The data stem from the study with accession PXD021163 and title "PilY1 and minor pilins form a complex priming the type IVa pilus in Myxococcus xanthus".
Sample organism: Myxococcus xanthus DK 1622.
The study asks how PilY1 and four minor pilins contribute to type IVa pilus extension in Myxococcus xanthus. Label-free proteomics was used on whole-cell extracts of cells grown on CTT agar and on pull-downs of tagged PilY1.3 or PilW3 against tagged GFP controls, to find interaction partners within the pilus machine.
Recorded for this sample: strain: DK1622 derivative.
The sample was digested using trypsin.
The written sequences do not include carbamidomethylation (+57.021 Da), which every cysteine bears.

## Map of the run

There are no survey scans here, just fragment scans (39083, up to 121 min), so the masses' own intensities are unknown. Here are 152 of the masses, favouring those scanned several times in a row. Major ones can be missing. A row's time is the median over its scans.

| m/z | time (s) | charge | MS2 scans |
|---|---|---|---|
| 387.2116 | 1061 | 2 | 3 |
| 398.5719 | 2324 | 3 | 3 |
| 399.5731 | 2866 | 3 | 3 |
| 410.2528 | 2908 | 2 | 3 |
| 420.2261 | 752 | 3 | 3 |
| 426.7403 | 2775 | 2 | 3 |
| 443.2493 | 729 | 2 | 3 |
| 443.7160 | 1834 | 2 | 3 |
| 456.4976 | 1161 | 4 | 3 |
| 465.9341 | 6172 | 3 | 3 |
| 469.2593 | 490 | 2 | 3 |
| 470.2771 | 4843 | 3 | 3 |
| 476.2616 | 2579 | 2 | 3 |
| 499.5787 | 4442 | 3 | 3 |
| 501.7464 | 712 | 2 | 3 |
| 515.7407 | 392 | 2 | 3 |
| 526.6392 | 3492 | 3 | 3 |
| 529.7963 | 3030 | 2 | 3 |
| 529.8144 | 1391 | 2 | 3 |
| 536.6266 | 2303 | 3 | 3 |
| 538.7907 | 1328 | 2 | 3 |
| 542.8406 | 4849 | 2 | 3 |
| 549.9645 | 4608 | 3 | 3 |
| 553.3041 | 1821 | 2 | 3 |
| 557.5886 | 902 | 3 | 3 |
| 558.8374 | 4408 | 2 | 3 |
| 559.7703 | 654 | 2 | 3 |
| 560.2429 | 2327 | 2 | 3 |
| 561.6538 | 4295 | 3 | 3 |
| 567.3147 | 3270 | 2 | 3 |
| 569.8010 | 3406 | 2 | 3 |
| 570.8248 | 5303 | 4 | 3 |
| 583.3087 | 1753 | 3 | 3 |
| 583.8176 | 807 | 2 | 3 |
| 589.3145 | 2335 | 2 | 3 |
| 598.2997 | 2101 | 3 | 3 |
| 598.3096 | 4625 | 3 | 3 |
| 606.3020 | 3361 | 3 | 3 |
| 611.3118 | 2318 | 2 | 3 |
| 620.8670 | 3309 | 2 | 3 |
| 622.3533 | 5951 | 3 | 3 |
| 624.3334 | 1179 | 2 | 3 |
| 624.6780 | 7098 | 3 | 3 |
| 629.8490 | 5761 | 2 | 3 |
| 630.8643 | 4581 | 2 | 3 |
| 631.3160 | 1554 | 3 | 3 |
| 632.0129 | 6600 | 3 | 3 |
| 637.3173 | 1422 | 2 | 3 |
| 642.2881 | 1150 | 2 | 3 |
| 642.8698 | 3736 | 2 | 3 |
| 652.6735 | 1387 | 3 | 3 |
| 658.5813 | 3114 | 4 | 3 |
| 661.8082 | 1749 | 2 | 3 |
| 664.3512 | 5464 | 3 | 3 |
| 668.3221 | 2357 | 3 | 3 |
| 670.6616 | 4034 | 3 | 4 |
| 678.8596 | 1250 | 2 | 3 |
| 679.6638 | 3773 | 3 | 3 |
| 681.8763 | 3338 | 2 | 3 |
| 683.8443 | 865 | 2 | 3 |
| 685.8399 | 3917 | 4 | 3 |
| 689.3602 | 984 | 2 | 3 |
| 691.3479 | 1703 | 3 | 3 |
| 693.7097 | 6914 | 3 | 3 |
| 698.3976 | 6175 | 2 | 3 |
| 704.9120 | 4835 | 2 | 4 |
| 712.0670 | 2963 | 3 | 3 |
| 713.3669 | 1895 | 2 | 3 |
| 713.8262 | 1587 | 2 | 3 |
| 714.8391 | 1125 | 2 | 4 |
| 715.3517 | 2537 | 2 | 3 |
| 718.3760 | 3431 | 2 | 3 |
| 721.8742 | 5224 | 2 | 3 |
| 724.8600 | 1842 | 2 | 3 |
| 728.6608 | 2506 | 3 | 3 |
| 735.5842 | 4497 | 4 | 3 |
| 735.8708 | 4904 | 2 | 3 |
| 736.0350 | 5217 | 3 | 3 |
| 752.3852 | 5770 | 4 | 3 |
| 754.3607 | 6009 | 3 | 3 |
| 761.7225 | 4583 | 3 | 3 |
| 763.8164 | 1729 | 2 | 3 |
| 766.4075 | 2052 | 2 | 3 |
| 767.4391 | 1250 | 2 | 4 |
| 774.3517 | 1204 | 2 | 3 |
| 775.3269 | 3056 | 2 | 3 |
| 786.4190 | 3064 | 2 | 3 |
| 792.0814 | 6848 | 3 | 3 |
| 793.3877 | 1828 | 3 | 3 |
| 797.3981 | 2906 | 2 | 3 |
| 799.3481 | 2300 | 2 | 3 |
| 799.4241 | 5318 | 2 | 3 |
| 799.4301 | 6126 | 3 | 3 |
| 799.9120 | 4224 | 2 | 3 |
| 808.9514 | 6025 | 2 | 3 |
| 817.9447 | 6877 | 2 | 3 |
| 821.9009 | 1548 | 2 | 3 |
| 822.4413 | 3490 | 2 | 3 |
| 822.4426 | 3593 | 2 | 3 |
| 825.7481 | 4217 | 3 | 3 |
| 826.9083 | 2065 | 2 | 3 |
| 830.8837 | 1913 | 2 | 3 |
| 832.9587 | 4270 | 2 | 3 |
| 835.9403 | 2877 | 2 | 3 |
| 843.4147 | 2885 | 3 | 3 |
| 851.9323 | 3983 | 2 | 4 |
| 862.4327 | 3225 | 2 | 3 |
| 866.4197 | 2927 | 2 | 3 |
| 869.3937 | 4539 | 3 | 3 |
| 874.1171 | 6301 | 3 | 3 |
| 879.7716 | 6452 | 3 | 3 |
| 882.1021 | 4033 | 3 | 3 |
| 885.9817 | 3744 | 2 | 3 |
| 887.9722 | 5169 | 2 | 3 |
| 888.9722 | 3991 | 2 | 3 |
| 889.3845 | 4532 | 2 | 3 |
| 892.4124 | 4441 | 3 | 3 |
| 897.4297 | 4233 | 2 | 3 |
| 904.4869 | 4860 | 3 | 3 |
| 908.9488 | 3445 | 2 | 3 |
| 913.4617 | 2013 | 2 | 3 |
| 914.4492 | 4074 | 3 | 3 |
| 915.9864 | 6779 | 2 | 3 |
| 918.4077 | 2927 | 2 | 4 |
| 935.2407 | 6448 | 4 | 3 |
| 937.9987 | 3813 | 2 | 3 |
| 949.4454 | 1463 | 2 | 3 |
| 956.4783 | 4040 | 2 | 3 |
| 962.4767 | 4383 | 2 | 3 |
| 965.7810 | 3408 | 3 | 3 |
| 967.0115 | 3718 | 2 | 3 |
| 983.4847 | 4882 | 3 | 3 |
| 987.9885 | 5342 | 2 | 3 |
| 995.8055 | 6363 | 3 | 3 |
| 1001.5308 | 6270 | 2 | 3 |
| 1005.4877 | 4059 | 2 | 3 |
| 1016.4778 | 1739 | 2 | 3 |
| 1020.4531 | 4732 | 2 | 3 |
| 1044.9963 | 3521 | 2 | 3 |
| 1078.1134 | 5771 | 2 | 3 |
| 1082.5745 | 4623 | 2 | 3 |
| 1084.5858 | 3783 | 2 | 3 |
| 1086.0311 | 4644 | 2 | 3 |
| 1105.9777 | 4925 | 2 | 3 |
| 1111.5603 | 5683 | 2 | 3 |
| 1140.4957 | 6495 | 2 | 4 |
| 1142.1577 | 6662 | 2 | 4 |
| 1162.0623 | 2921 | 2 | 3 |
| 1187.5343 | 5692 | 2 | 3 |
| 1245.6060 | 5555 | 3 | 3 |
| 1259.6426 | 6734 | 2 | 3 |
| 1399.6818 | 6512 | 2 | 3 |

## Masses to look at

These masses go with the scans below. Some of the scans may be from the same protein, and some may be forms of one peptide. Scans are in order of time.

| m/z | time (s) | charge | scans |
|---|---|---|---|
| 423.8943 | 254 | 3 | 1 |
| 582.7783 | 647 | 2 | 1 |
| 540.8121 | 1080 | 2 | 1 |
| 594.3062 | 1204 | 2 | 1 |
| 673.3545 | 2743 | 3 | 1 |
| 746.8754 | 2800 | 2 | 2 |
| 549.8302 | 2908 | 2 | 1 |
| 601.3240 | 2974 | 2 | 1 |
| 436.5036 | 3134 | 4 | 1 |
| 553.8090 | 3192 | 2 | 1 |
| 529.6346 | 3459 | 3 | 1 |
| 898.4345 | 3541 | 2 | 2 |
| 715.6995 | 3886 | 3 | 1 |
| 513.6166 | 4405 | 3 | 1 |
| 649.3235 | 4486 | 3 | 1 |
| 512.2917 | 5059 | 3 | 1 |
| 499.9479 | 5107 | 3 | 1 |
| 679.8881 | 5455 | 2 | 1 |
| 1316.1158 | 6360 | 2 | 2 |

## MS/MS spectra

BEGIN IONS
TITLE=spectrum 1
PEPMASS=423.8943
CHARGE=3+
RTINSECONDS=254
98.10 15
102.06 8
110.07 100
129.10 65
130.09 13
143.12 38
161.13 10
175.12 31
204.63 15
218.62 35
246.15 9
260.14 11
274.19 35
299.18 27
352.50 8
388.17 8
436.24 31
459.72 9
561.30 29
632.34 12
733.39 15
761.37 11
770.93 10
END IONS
Fragment assignments: y_1 +R (175.12) | y_2 +V (274.19) | y_5 +SAE (561.30) | y_6 +A (632.34) | y_7 +T (733.39) | b_3 +RAA (299.18) | b_4 +H (436.24) | b_4++ (218.62) | b_5-H2O++ (260.14) | immonium E (102.06) | immonium H (110.07)
First choice: RAAHTTASAEVR [high, 99%]
From: Chromosome partition protein Smc (smc, Q1D2R5)

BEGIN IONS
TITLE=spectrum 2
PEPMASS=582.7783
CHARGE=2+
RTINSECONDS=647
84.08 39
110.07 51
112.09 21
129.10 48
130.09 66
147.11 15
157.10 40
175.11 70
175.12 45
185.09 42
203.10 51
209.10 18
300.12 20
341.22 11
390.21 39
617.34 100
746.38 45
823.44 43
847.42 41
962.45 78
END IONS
Fragment assignments: y_1 +R (175.12) | y_3 +SQ (390.21) | y_6 +GGL (617.34) | y_7 +E (746.38) | y_8 +T (847.42) | y_9 +D (962.45) | b_2 +TT (203.10) | b_2-H2O (185.09) | b_3-H2O (300.12) | a_2 (175.11) | immonium R-NH3 (112.09)
First choice: TTDTEGGLSQR [high, 99%]
From: Chromosome partition protein Smc (smc, Q1D2R5)

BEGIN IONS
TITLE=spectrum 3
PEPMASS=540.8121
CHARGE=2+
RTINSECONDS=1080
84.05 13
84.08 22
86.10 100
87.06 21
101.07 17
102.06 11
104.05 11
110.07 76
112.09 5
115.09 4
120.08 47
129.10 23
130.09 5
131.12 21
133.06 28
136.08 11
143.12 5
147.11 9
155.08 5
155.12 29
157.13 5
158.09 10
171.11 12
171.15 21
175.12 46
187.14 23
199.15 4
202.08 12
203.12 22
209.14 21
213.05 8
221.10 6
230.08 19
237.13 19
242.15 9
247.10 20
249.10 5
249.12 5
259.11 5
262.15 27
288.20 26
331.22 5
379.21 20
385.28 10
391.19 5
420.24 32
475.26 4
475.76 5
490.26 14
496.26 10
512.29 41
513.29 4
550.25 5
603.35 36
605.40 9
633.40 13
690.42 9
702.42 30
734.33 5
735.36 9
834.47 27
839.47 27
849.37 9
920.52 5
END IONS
Fragment assignments: y_1 +R (175.12) | y_2 +S (262.15) | y_3 +E (391.19) | y_4 +V (490.26) | y_5 +I (603.35) | y_6 +V (702.42) | y_7 +H (839.47) | y_7++ (420.24) | b_2 +LQ (242.15) | b_3 +H (379.21) | y_1-NH3 (158.09) | y_8-H2O++ (475.26) | immonium E-H2O (84.05) | immonium L/I (86.10) | immonium Q (101.07) | immonium E (102.06) | immonium H (110.07) | immonium R-NH3 (112.09) | y_8-H2O++ M+1 (475.76)
First choice: LQHVIVESR [high, 99%]
From: Chromosome partition protein Smc (smc, Q1D2R5)

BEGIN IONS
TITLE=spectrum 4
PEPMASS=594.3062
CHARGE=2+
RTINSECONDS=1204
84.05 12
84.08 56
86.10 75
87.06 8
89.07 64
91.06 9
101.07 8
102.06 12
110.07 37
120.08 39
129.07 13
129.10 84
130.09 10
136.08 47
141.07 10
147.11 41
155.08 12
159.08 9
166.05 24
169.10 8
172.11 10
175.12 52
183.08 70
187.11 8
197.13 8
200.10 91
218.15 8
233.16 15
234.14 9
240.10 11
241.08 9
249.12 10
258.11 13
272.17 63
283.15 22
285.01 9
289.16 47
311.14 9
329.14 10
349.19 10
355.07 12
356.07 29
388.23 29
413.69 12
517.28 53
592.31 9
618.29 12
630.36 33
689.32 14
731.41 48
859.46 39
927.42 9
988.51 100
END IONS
Fragment assignments: y_1 +R (175.12) | y_3 +NV (388.23) | y_4 +E (517.28) | y_5 +L (630.36) | y_6 +T (731.41) | y_7 +Q (859.46) | y_8 +E (988.51) | b_2 +AQ (200.10) | b_3 +E (329.14) | b_2-NH3 (183.08) | b_3-H2O (311.14) | a_2 (172.11) | int(QE-H2O) (240.10) | int(QE) (258.11) | immonium E-H2O (84.05) | immonium L/I (86.10) | immonium N (87.06) | immonium Q (101.07) | immonium E (102.06)
First choice: AQEQTLENVR [high, 99%]
From: Chromosome partition protein Smc (smc, Q1D2R5)

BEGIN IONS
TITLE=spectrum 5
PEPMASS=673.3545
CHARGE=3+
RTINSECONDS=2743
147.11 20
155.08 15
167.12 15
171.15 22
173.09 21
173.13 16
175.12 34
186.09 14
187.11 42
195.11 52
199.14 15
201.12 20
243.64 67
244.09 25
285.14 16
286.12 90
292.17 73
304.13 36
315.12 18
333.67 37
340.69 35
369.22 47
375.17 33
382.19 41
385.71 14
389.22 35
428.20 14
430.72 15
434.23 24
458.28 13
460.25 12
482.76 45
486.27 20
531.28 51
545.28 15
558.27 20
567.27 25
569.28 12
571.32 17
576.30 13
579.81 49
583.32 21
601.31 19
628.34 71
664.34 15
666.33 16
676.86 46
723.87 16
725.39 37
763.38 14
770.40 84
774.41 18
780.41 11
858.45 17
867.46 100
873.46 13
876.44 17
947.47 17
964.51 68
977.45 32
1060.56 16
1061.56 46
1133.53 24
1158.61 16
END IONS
Fragment assignments: y_1 +K (147.11) | y_6 (576.30) | y_8 +PP (770.40) | y_8++ (385.71) | y_9 +P (867.46) | y_9++ (434.23) | y_10 +P (964.51) | y_10++ (482.76) | y_11 +P (1061.56) | y_11++ (531.28) | y_12 +P (1158.61) | y_12++ (579.81) | y_13++ +P (628.34) | y_14++ +P (676.86) | y_15++ +P (725.39) | b_2 +AT (173.09) | b_3 +M (304.13) | b_4 +A (375.17) | b_6 +PP (569.28) | b_7 +P (666.33) | b_8 +P (763.38) | b_2-H2O (155.08) | b_3-H2O (286.12) | int(PP-CO) (167.12) | int(PP) (195.11) | int(PPP) (292.17) | int(PPPP) (389.22) | int(PPPPA) (460.25) | int(PPPPP) (486.27) | int(PPPPPP) (583.32)
First choice: ATMAPPPPPPPPPPPPASSSK [fairly high, 90%]
From: TonB protein (MXAN_1449, Q1DCB7)

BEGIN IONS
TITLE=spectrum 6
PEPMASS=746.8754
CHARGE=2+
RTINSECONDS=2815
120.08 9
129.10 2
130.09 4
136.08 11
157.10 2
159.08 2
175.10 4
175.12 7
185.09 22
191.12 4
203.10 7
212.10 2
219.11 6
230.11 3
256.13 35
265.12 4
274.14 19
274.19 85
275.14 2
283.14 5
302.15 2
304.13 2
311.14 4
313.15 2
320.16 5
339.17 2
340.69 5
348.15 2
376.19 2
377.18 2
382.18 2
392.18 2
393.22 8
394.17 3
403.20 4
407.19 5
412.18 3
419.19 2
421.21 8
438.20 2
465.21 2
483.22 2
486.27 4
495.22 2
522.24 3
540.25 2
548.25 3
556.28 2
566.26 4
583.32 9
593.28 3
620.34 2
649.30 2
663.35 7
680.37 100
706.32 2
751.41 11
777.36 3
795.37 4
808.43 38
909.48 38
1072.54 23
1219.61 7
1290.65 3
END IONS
Fragment assignments: y_1 +R (175.12) | y_2 +V (274.19) | y_4 +PD (486.27) | y_5 +P (583.32) | y_6 +P (680.37) | y_7 +A (751.41) | y_8 +G (808.43) | y_9 +T (909.48) | y_10 +Y (1072.54) | y_11 +F (1219.61) | y_12 +A (1290.65) | b_2 +TT (203.10) | b_3 +A (274.14) | b_4 +F (421.21) | y_6-NH3 (663.35) | b_2-H2O (185.09) | b_3-H2O (256.13) | b_4-H2O (403.20) | b_5-H2O (566.26) | b_8-H2O (795.37) | a_4 (393.22) | int(TG) (159.08) | int(AF-CO) (191.12) | int(TGA-H2O) (212.10) | int(AF) (219.11) | int(TGA) (230.11) | int(YT) (265.12) | int(FY-CO) (283.14) | int(TAF-H2O) (302.15) | int(FY) (311.14) | int(TAF) (320.16) | int(AFY) (382.18) | int(PPPD) (407.19) | int(FYT) (412.18) | int(TAFY) (483.22) | immonium F (120.08) | immonium Y (136.08)
First choice: TTAFYTGAPPPDVR [high, 99%]
From: Aha1 domain protein (MXAN_5618, Q1D0R6)

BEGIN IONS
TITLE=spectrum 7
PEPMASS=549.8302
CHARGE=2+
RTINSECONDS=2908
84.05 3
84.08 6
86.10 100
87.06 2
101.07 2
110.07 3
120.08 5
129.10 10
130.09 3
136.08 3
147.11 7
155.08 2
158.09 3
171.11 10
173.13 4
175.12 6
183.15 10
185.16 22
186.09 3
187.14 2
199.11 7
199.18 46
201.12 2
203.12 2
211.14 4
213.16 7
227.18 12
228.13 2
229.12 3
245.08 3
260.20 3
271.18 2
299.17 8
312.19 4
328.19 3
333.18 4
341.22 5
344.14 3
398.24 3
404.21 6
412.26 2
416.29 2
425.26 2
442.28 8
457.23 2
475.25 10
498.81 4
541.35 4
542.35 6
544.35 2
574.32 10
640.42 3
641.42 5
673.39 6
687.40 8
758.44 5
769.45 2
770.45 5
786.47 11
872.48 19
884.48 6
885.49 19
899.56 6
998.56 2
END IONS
Fragment assignments: y_1 +K (147.11) | y_3 +GE (333.18) | y_4 +A (404.21) | y_5 +A (475.25) | y_6 +V (574.32) | y_7 +L (687.40) | y_8 +A (758.44) | y_9 +N (872.48) | b_2 +LI (227.18) | b_3 +N (341.22) | b_4 +A (412.26) | y_1-H2O (129.10) | y_1-NH3 (130.09) | a_2 (199.18) | int(NA-CO) (158.09) | int(VA) (171.11) | int(LV-CO) (185.16) | int(NA) (186.09) | int(LV) (213.16) | int(IN) (228.13) | int(INA) (299.17) | int(NALV) (398.24) | immonium E-H2O (84.05) | immonium K-NH3 (84.08) | immonium L/I (86.10) | immonium N (87.06)
First choice: LINALVAAGEK [high, 99%]
From: Hydroxymethylglutaryl-CoA lyase (MXAN_3753, Q1D5Y8)

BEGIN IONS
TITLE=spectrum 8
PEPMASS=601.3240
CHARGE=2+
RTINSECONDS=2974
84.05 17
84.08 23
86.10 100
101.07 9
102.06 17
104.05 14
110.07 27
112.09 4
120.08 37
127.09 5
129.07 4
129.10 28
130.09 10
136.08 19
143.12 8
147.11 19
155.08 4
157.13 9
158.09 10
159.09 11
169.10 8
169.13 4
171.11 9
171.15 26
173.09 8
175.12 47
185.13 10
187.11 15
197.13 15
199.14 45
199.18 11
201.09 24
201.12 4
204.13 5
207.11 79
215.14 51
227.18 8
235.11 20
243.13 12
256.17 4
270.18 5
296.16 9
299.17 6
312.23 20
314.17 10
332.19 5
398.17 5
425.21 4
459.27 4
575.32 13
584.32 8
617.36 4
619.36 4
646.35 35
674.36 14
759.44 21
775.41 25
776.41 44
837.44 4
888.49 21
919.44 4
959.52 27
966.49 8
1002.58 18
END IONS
Fragment assignments: y_1 +R (175.12) | y_5 (575.32) | y_6 +A (646.35) | y_7 +L (759.44) | y_8 +E (888.49) | y_9 +A (959.52) | b_2 +EI (243.13) | b_3 +A (314.17) | y_1-NH3 (158.09) | b_3-H2O (296.16) | b_4-H2O (425.21) | a_1 (102.06) | a_2 (215.14) | immonium E-H2O (84.05) | immonium L/I (86.10) | immonium R-NH3 (112.09)
First choice: EIAELATEVAR [high, 99%]
From: Chromosome partition protein Smc (smc, Q1D2R5)

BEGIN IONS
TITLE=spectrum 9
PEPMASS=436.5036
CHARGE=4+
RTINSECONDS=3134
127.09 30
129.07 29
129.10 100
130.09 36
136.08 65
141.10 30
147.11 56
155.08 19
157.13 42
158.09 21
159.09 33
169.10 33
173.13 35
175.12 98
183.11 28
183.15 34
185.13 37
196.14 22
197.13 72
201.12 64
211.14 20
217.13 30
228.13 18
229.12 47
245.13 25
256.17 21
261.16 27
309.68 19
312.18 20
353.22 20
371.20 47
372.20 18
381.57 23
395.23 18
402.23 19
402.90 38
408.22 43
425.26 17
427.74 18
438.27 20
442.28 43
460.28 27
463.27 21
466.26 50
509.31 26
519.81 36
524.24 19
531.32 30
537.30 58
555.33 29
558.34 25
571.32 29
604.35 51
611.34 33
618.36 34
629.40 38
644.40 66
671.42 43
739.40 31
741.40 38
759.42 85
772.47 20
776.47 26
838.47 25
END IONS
Fragment assignments: y_1 +R (175.12) | y_5 (604.35) | y_6 +H (741.40) | y_6++ (371.20) | y_7++ +L (427.74) | y_8++ +A (463.27) | y_9++ +L (519.81) | y_10++ +A (555.33) | y_11+++ +P (402.90) | b_4 (395.23) | b_5 +A (466.26) | b_6 +A (537.30) | y_1-NH3 (158.09) | a_5 (438.27) | a_6 (509.31) | int(ALA) (256.17) | int(APAL) (353.22)
First choice: PPLSAAPALALHDVSKR [high, 99%]
From: Heme ABC exporter, ATP-binding protein CcmA (ccmA, Q1D7B6)

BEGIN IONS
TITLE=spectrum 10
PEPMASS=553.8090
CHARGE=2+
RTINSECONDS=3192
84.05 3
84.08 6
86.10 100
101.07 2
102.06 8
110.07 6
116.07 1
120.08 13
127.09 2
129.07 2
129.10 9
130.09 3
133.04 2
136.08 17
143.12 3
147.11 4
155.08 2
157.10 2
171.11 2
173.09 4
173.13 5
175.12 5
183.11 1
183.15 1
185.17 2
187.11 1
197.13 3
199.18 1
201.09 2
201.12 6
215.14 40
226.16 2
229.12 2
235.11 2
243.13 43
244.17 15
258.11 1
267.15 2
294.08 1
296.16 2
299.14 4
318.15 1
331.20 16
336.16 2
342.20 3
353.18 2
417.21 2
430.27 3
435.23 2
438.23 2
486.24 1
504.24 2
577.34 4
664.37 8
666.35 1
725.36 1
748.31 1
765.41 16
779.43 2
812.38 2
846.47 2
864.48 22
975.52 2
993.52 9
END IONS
Fragment assignments: y_1 +K (147.11) | y_2 +P (244.17) | y_3 +S (331.20) | y_4 +V (430.27) | y_5 +F (577.34) | y_6 +S (664.37) | y_7 +T (765.41) | y_8 +V (864.48) | y_9 +E (993.52) | b_2 +IE (243.13) | b_3 +V (342.20) | y_1-H2O (129.10) | y_1-NH3 (130.09) | y_2-H2O (226.16) | y_8-H2O (846.47) | y_9-H2O (975.52) | a_2 (215.14) | int(VT-CO) (173.13) | int(VT-H2O) (183.11) | int(VS) (187.11) | int(VT) (201.12) | int(EV) (229.12) | int(SF) (235.11) | int(TSF-H2O) (318.15) | int(TSF) (336.16) | int(VTSF) (435.23) | immonium E-H2O (84.05) | immonium K-NH3 (84.08) | immonium L/I (86.10) | immonium E (102.06) | immonium F (120.08)
First choice: IEVTSFVSPK [high, 99%]
From: Hydroxymethylglutaryl-CoA lyase (MXAN_3753, Q1D5Y8)

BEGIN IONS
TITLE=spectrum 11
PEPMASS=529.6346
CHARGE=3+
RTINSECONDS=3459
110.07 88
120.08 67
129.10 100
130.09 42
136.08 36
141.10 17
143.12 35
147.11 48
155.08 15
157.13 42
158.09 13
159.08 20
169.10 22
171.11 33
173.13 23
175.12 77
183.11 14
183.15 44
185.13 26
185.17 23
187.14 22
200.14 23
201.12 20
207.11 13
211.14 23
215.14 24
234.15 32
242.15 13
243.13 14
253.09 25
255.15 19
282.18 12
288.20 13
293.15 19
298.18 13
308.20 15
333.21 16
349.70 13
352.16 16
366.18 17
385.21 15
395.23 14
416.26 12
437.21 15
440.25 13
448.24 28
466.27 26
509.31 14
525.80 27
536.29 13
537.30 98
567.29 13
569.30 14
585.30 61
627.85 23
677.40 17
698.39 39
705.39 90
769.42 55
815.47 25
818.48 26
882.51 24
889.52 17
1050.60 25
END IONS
Compared with scan 9, this peptide measures about 156.10 Da lighter. The peaks in common include scan 9's b_4, b_5 and b_6. Shifted by that mass, divided by the ion's charge: scan 9's y_5 to 448.24 (y_4 here), y_6 to 585.30 (y_5 here), y_6++ to 293.15 (y_5++ here), y_7++ to 349.70 (y_6++ here), y_8++ to 385.21 (y_7++ here).
Fragment assignments: y_1 +K (147.11) | y_2 +S (234.15) | y_3 +V (333.21) | y_4 +D (448.24) | y_5 +H (585.30) | y_5++ (293.15) | y_6 +L (698.39) | y_6++ (349.70) | y_7 +A (769.42) | y_7++ (385.21) | y_8 +L (882.51) | y_10 +PA (1050.60) | y_10++ (525.80) | b_3 +PPL (308.20) | b_4 +S (395.23) | b_5 +A (466.27) | b_6 +A (537.30) | b_8 +PA (705.39) | b_9 +L (818.48) | b_10 +A (889.52) | b_13++ +LHD (627.85) | y_1-H2O (129.10) | y_1-NH3 (130.09) | y_5-H2O (567.29) | a_6 (509.31) | a_8 (677.40) | int(AP-CO) (141.10) | int(AL-CO) (157.13) | int(SA) (159.08) | int(AP) (169.10) | int(LS-CO) (173.13) | int(LS-H2O) (183.11) | int(PL-CO) (183.15) | int(AL) (185.13) | int(LS) (201.12) | int(PL) (211.14) | int(HD) (253.09) | int(PAL) (282.18) | int(PLS) (298.18) | int(HDV) (352.16) | int(LHD) (366.18) | int(ALHD) (437.21) | int(PLSAA) (440.25) | immonium H (110.07)
First choice: PPLSAAPALALHDVSK [high, 99%]
From: Heme ABC exporter, ATP-binding protein CcmA (ccmA, Q1D7B6)

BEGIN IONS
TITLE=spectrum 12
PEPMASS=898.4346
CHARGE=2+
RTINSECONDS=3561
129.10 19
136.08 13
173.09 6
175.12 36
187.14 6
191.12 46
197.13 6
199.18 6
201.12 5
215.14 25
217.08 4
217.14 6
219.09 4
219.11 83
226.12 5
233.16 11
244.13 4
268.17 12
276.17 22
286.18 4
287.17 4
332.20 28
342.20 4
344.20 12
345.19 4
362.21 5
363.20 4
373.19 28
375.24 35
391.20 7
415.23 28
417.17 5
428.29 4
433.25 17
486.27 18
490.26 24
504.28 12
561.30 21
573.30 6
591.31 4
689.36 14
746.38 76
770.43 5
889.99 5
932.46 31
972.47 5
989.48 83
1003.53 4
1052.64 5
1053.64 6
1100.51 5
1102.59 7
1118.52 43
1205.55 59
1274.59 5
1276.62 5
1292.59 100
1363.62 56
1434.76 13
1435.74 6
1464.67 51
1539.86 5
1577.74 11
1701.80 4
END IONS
Fragment assignments: y_1 +R (175.12) | y_2 +T (276.17) | y_3 +V (375.24) | y_4 +D (490.26) | y_5 +A (561.30) | y_6 +Q (689.36) | y_7 +G (746.38) | y_8 +W (932.46) | y_9 +G (989.48) | y_10 +E (1118.52) | y_11 +S (1205.55) | y_12 +S (1292.59) | y_13 +A (1363.62) | y_14 +T (1464.67) | y_15 +I (1577.74) | b_2 +AF (219.11) | b_3 +I (332.20) | b_4 +T (433.25) | b_5 +A (504.28) | b_6 +S (591.31) | y_10-H2O (1100.51) | y_12-H2O (1274.59) | b_4-H2O (415.23) | b_5-H2O (486.27) | b_6-H2O (573.30) | a_2 (191.12) | int(TA) (173.09) | int(IT-CO) (187.14) | int(IT-H2O) (197.13) | int(VT) (201.12) | int(IT) (215.14) | int(SE) (217.08) | int(ITA-H2O) (268.17) | int(ITA) (286.18) | int(FIT-H2O) (344.20) | int(FIT) (362.21)
First choice: AFITASSEGWGQADVTR [high, 99%]
From: Aha1 domain protein (MXAN_5618, Q1D0R6)

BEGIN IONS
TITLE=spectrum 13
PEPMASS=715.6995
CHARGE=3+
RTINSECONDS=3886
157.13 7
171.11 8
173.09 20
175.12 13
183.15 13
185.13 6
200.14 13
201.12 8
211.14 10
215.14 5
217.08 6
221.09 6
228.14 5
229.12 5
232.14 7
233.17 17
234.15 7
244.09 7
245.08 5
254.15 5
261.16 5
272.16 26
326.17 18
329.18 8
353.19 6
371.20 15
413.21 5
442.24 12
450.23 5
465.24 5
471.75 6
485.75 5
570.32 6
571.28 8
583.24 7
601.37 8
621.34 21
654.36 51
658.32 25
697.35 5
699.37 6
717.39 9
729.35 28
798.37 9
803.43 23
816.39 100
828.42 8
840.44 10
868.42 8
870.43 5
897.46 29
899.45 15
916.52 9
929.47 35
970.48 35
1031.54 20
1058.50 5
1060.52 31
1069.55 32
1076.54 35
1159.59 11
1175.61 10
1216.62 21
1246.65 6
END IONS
Fragment assignments: y_2 +SK (234.15) | y_3 +H (371.20) | y_4 +A (442.24) | y_5 +E (571.28) | y_6 +S (658.32) | y_7 +A (729.35) | y_8 +S (816.39) | y_9 +I (929.47) | y_9++ (465.24) | y_10 +F (1076.54) | y_11 +V (1175.61) | y_12 +A (1246.65) | b_2 +AK (200.14) | b_3 +E (329.18) | b_6 +AGL (570.32) | b_7 +E (699.37) | b_8 +E (828.42) | b_9 +A (899.45) | b_9++ (450.23) | b_10 +A (970.48) | b_10++ (485.75) | b_11 +V (1069.55) | b_12 +F (1216.62) | y_3-H2O (353.19) | y_8-H2O (798.37) | int(GL) (171.11) | int(IS) (201.12) | int(SE) (217.08) | int(FI-CO) (233.17) | int(ISA-H2O) (254.15) | int(FI) (261.16) | int(ISA) (272.16)
First choice: AKEAGLEEAAVFISASEAHSK [high, 99%]
From: Hydroxymethylglutaryl-CoA lyase (MXAN_3753, Q1D5Y8)

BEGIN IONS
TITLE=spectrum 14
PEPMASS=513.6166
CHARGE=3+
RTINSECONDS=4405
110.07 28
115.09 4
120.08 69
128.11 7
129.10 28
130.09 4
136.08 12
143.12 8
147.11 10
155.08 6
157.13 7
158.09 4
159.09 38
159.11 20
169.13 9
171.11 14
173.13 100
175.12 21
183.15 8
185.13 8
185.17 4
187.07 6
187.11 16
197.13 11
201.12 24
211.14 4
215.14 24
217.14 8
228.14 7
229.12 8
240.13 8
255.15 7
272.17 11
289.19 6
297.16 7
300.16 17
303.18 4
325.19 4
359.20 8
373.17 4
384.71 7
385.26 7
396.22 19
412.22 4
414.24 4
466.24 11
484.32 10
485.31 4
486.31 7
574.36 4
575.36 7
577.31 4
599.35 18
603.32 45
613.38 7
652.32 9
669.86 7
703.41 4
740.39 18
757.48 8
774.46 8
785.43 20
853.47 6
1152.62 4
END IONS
Fragment assignments: y_1 +R (175.12) | y_3 +PS (359.20) | y_5 +PF (603.32) | y_6 +H (740.39) | y_7 +L (853.47) | y_10 +GEL (1152.62) | y_12++ +SV (669.86) | b_2 +TV (201.12) | y_1-NH3 (158.09) | a_2 (173.13) | int(VS-CO) (159.11) | int(GE) (187.07) | int(VS) (187.11) | int(GEL) (300.16) | int(SVGE) (373.17) | immonium H (110.07) | immonium F (120.08)
First choice: TVSVGELLHPFPSR [fairly high, 95%]
From: Cupin (BHS09_02775, A0AAE6FV74)

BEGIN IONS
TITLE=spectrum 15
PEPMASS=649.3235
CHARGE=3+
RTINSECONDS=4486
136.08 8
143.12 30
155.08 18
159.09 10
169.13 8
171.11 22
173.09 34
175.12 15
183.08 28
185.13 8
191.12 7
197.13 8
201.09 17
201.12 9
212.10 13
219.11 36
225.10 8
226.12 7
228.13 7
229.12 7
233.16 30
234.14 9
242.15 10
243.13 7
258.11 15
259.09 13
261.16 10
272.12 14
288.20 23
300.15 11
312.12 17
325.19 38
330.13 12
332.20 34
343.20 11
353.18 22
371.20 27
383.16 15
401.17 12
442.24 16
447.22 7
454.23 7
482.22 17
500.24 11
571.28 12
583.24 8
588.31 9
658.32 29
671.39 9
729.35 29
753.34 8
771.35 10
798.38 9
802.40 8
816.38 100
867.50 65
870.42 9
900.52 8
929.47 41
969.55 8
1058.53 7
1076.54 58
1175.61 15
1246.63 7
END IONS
Against scan 13, this peptide measures about 199.13 Da lighter. Shared peaks include that scan's y_4, y_5, y_6, y_7, y_8, y_9, y_10 and y_11. Shifted by that mass: that scan's b_7 to 500.24 (b_5 here), b_10 to 771.35 (b_8 here), b_11 to 870.42 (b_9 here).
Fragment assignments: y_2 +SK (234.14) | y_3 +H (371.20) | y_4 +A (442.24) | y_5 +E (571.28) | y_6 +S (658.32) | y_7 +A (729.35) | y_8 +S (816.38) | y_9 +I (929.47) | y_10 +F (1076.54) | y_11 +V (1175.61) | y_11++ (588.31) | b_2 +EA (201.09) | b_3 +G (258.11) | b_5 +LE (500.24) | b_8 +EAA (771.35) | b_9 +V (870.42) | y_8-H2O (798.38) | y_10-H2O (1058.53) | b_2-H2O (183.08) | b_4-H2O (353.18) | b_5-H2O (482.22) | b_8-H2O (753.34) | a_2 (173.09) | int(GL-CO) (143.12) | int(GL) (171.11) | int(IS) (201.12) | int(HS) (225.10) | int(FI-CO) (233.16) | int(AGL) (242.15) | int(LE) (243.13) | int(EE) (259.09) | int(FI) (261.16) | int(EAA) (272.12) | int(GLE) (300.15) | int(EEA-H2O) (312.12) | int(EEA) (330.13) | int(EEAA) (401.17)
First choice: EAGLEEAAVFISASEAHSK [high, 99%]
From: Hydroxymethylglutaryl-CoA lyase (MXAN_3753, Q1D5Y8)

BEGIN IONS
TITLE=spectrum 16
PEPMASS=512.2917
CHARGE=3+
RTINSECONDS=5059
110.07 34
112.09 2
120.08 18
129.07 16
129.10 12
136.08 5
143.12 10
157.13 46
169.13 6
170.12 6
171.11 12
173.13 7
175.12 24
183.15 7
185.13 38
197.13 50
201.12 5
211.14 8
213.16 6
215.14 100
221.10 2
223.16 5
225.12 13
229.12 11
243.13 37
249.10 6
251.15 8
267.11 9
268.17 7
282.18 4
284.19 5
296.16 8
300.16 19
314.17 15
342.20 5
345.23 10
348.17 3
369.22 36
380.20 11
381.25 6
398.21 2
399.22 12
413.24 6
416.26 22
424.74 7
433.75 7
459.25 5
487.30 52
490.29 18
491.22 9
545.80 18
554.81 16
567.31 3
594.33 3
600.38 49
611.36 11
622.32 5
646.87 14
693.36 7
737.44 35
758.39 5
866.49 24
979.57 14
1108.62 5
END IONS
Fragment assignments: y_1 +R (175.12) | y_3 +GI (345.23) | y_4 +A (416.26) | y_5 +A (487.30) | y_6 +L (600.38) | y_7 +H (737.44) | y_7++ (369.22) | y_8 +E (866.49) | y_8++ (433.75) | y_9 +L (979.57) | y_9++ (490.29) | y_10 +E (1108.62) | y_10++ (554.81) | y_11++ +L (611.36) | y_12++ +A (646.87) | b_2 +EI (243.13) | b_3 +A (314.17) | y_8-H2O++ (424.74) | y_10-H2O++ (545.80) | b_2-H2O (225.12) | b_3-H2O (296.16) | b_8-H2O++ (459.25) | a_2 (215.14) | int(AG) (129.07) | int(GI-CO) (143.12) | int(IA-CO) (157.13) | int(GI) (171.11) | int(IA) (185.13) | int(HL-CO) (223.16) | int(EH-H2O) (249.10) | int(HL) (251.15) | int(EH) (267.11) | int(LEH) (380.20) | immonium H (110.07) | immonium R-NH3 (112.09)
First choice: EIALELEHLAAGIR [high, 99%]
From: Chromosome partition protein Smc (smc, Q1D2R5)

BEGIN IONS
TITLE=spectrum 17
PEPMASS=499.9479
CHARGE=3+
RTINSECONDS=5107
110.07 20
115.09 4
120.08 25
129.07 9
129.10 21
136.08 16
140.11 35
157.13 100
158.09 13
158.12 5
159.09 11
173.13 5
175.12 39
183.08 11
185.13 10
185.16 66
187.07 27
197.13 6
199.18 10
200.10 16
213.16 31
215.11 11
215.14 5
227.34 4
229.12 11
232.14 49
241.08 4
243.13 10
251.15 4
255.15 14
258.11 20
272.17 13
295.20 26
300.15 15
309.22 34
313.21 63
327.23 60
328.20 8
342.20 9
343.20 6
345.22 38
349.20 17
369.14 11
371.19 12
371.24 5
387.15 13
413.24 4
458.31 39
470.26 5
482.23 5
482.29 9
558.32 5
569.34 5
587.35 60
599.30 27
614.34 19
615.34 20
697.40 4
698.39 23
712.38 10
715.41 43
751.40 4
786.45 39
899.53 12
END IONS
Fragment assignments: y_1 +R (175.12) | y_2 +G (232.14) | y_3 +I (345.22) | y_4 +L (458.31) | y_5 +E (587.35) | y_6 +Q (715.41) | y_7 +A (786.45) | y_8 +I (899.53) | b_2 +LV (213.16) | b_3 +E (342.20) | b_4 +A (413.24) | b_5 +G (470.26) | b_6 +E (599.30) | b_7 +I (712.38) | y_1-NH3 (158.09) | y_2-NH3 (215.11) | y_3-NH3 (328.20) | y_5-H2O (569.34) | y_6-H2O (697.40) | y_6-NH3 (698.39) | y_6-H2O++ (349.20) | a_2 (185.16) | int(AG) (129.07) | int(IA-CO) (157.13) | int(IA) (185.13) | int(GE) (187.07) | int(AQ) (200.10) | int(EI-CO) (215.14) | int(VE) (229.12) | int(EI) (243.13) | int(QE) (258.11) | int(VEA) (300.15) | int(QEL) (371.19) | int(EAGE) (387.15)
First choice: LVEAGEIAQELIGR [high, 99%]
From: Hydroxymethylglutaryl-CoA lyase (MXAN_3753, Q1D5Y8)

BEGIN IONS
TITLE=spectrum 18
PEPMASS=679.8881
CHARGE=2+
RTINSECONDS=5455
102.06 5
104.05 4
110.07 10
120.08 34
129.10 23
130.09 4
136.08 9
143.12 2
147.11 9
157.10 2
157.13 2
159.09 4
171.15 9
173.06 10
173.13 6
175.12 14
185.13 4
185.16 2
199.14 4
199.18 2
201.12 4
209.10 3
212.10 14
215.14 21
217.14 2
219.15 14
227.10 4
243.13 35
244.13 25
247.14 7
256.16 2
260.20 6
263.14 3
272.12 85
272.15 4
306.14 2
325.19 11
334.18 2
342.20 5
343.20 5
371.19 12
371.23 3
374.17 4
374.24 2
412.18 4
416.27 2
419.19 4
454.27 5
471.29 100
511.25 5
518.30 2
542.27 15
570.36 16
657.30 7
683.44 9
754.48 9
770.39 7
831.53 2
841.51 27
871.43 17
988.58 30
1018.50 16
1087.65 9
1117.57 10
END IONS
Fragment assignments: y_1 +K (147.11) | y_2 +L (260.20) | y_3 +N (374.24) | y_4 +P (471.29) | y_5 +V (570.36) | y_6 +L (683.44) | y_7 +A (754.48) | y_8 +S (841.51) | y_9 +F (988.58) | y_10 +V (1087.65) | b_2 +DG (173.06) | b_3 +V (272.12) | b_4 +V (371.19) | y_1-H2O (129.10) | y_1-NH3 (130.09) | y_4-NH3 (454.27) | a_3 (244.13) | a_4 (343.20) | int(GV) (157.10) | int(AL-CO) (157.13) | int(VV-CO) (171.15) | int(AL) (185.13) | int(VV) (199.14) | int(PN) (212.10) | int(VF-CO) (219.15) | int(VF) (247.14) | int(GVV) (256.16) | int(FSA) (306.14) | int(PNL) (325.19) | int(VFS) (334.18) | int(SALV) (371.23) | immonium F (120.08)
First choice: DGVVFSALVPNLK [high, 99%]
From: Hydroxymethylglutaryl-CoA lyase (MXAN_3753, Q1D5Y8)
Another precursor seems to contribute: LEVFTLDGYFR, charge 2, m/z 680.35; its peaks: y_1 (175.12) | b_2 (243.13) | b_3 (342.20) | y_4 (542.27) | y_5 (657.30) | y_6 (770.39) | y_7 (871.43) | y_8 (1018.50) | y_9 (1117.57)

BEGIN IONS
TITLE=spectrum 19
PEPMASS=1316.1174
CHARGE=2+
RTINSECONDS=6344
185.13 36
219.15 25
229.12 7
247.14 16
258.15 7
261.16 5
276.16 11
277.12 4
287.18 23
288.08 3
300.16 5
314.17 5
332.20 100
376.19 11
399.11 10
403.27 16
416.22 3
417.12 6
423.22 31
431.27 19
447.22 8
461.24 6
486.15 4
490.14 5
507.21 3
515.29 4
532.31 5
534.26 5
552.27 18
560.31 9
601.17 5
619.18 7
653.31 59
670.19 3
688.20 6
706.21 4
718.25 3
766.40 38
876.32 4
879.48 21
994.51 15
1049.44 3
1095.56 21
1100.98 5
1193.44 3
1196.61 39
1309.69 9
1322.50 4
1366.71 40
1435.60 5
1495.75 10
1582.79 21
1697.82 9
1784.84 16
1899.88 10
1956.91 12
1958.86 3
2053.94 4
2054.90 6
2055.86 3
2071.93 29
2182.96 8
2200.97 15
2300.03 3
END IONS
Fragment assignments: none made
First choice: unassigned

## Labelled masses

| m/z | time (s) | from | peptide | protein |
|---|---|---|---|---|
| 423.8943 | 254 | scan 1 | RAAHTTASAEVR | smc |
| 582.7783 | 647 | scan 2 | TTDTEGGLSQR | smc |
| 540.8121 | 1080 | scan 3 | LQHVIVESR | smc |
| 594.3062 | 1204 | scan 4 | AQEQTLENVR | smc |
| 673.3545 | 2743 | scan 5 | ATMAPPPPPPPPPPPPASSSK | TonB protein (Q1DCB7) |
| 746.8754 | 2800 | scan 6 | TTAFYTGAPPPDVR | Aha1 domain protein (Q1D0R6) |
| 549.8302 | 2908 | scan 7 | LINALVAAGEK | Hydroxymethylglutaryl-CoA lyase (Q1D5Y8) |
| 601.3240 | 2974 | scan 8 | EIAELATEVAR | smc |
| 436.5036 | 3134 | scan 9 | PPLSAAPALALHDVSKR | ccmA |
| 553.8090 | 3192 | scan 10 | IEVTSFVSPK | Hydroxymethylglutaryl-CoA lyase (Q1D5Y8) |
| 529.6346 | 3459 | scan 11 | PPLSAAPALALHDVSK | ccmA |
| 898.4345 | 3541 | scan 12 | AFITASSEGWGQADVTR | Aha1 domain protein (Q1D0R6) |
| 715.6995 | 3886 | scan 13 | AKEAGLEEAAVFISASEAHSK | Hydroxymethylglutaryl-CoA lyase (Q1D5Y8) |
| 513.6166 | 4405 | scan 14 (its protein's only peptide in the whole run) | TVSVGELLHPFPSR | Cupin (A0AAE6FV74) (rests on one peptide) |
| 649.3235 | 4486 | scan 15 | EAGLEEAAVFISASEAHSK | Hydroxymethylglutaryl-CoA lyase (Q1D5Y8) |
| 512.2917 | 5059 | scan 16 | EIALELEHLAAGIR | smc |
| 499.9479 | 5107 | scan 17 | LVEAGEIAQELIGR | Hydroxymethylglutaryl-CoA lyase (Q1D5Y8) |
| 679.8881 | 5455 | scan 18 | DGVVFSALVPNLK | Hydroxymethylglutaryl-CoA lyase (Q1D5Y8) |
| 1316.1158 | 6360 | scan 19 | unassigned | - |

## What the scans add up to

- Scans 1, 2, 3, 4, 8 and 16: 6 peptides of Chromosome partition protein Smc (smc, Q1D2R5). These scans cover residues 432-441, 556-564, 685-695, 875-885, 900-911 and 940-953 of its 1200 residues.
- Scans 6 and 12: 2 peptides of Aha1 domain protein (MXAN_5618, Q1D0R6). These scans cover residues 172-188 and 202-215 of its 219 residues.
- Scans 7, 10, 13, 15, 17 and 18: 6 peptides of Hydroxymethylglutaryl-CoA lyase (MXAN_3753, Q1D5Y8). These scans cover residues 48-58, 60-69, 88-100, 105-125 and 288-301 of its 325 residues.
- Scans 9 and 11: 2 peptides of Heme ABC exporter, ATP-binding protein CcmA (ccmA, Q1D7B6). These scans cover residues 2-18 of its 219 residues.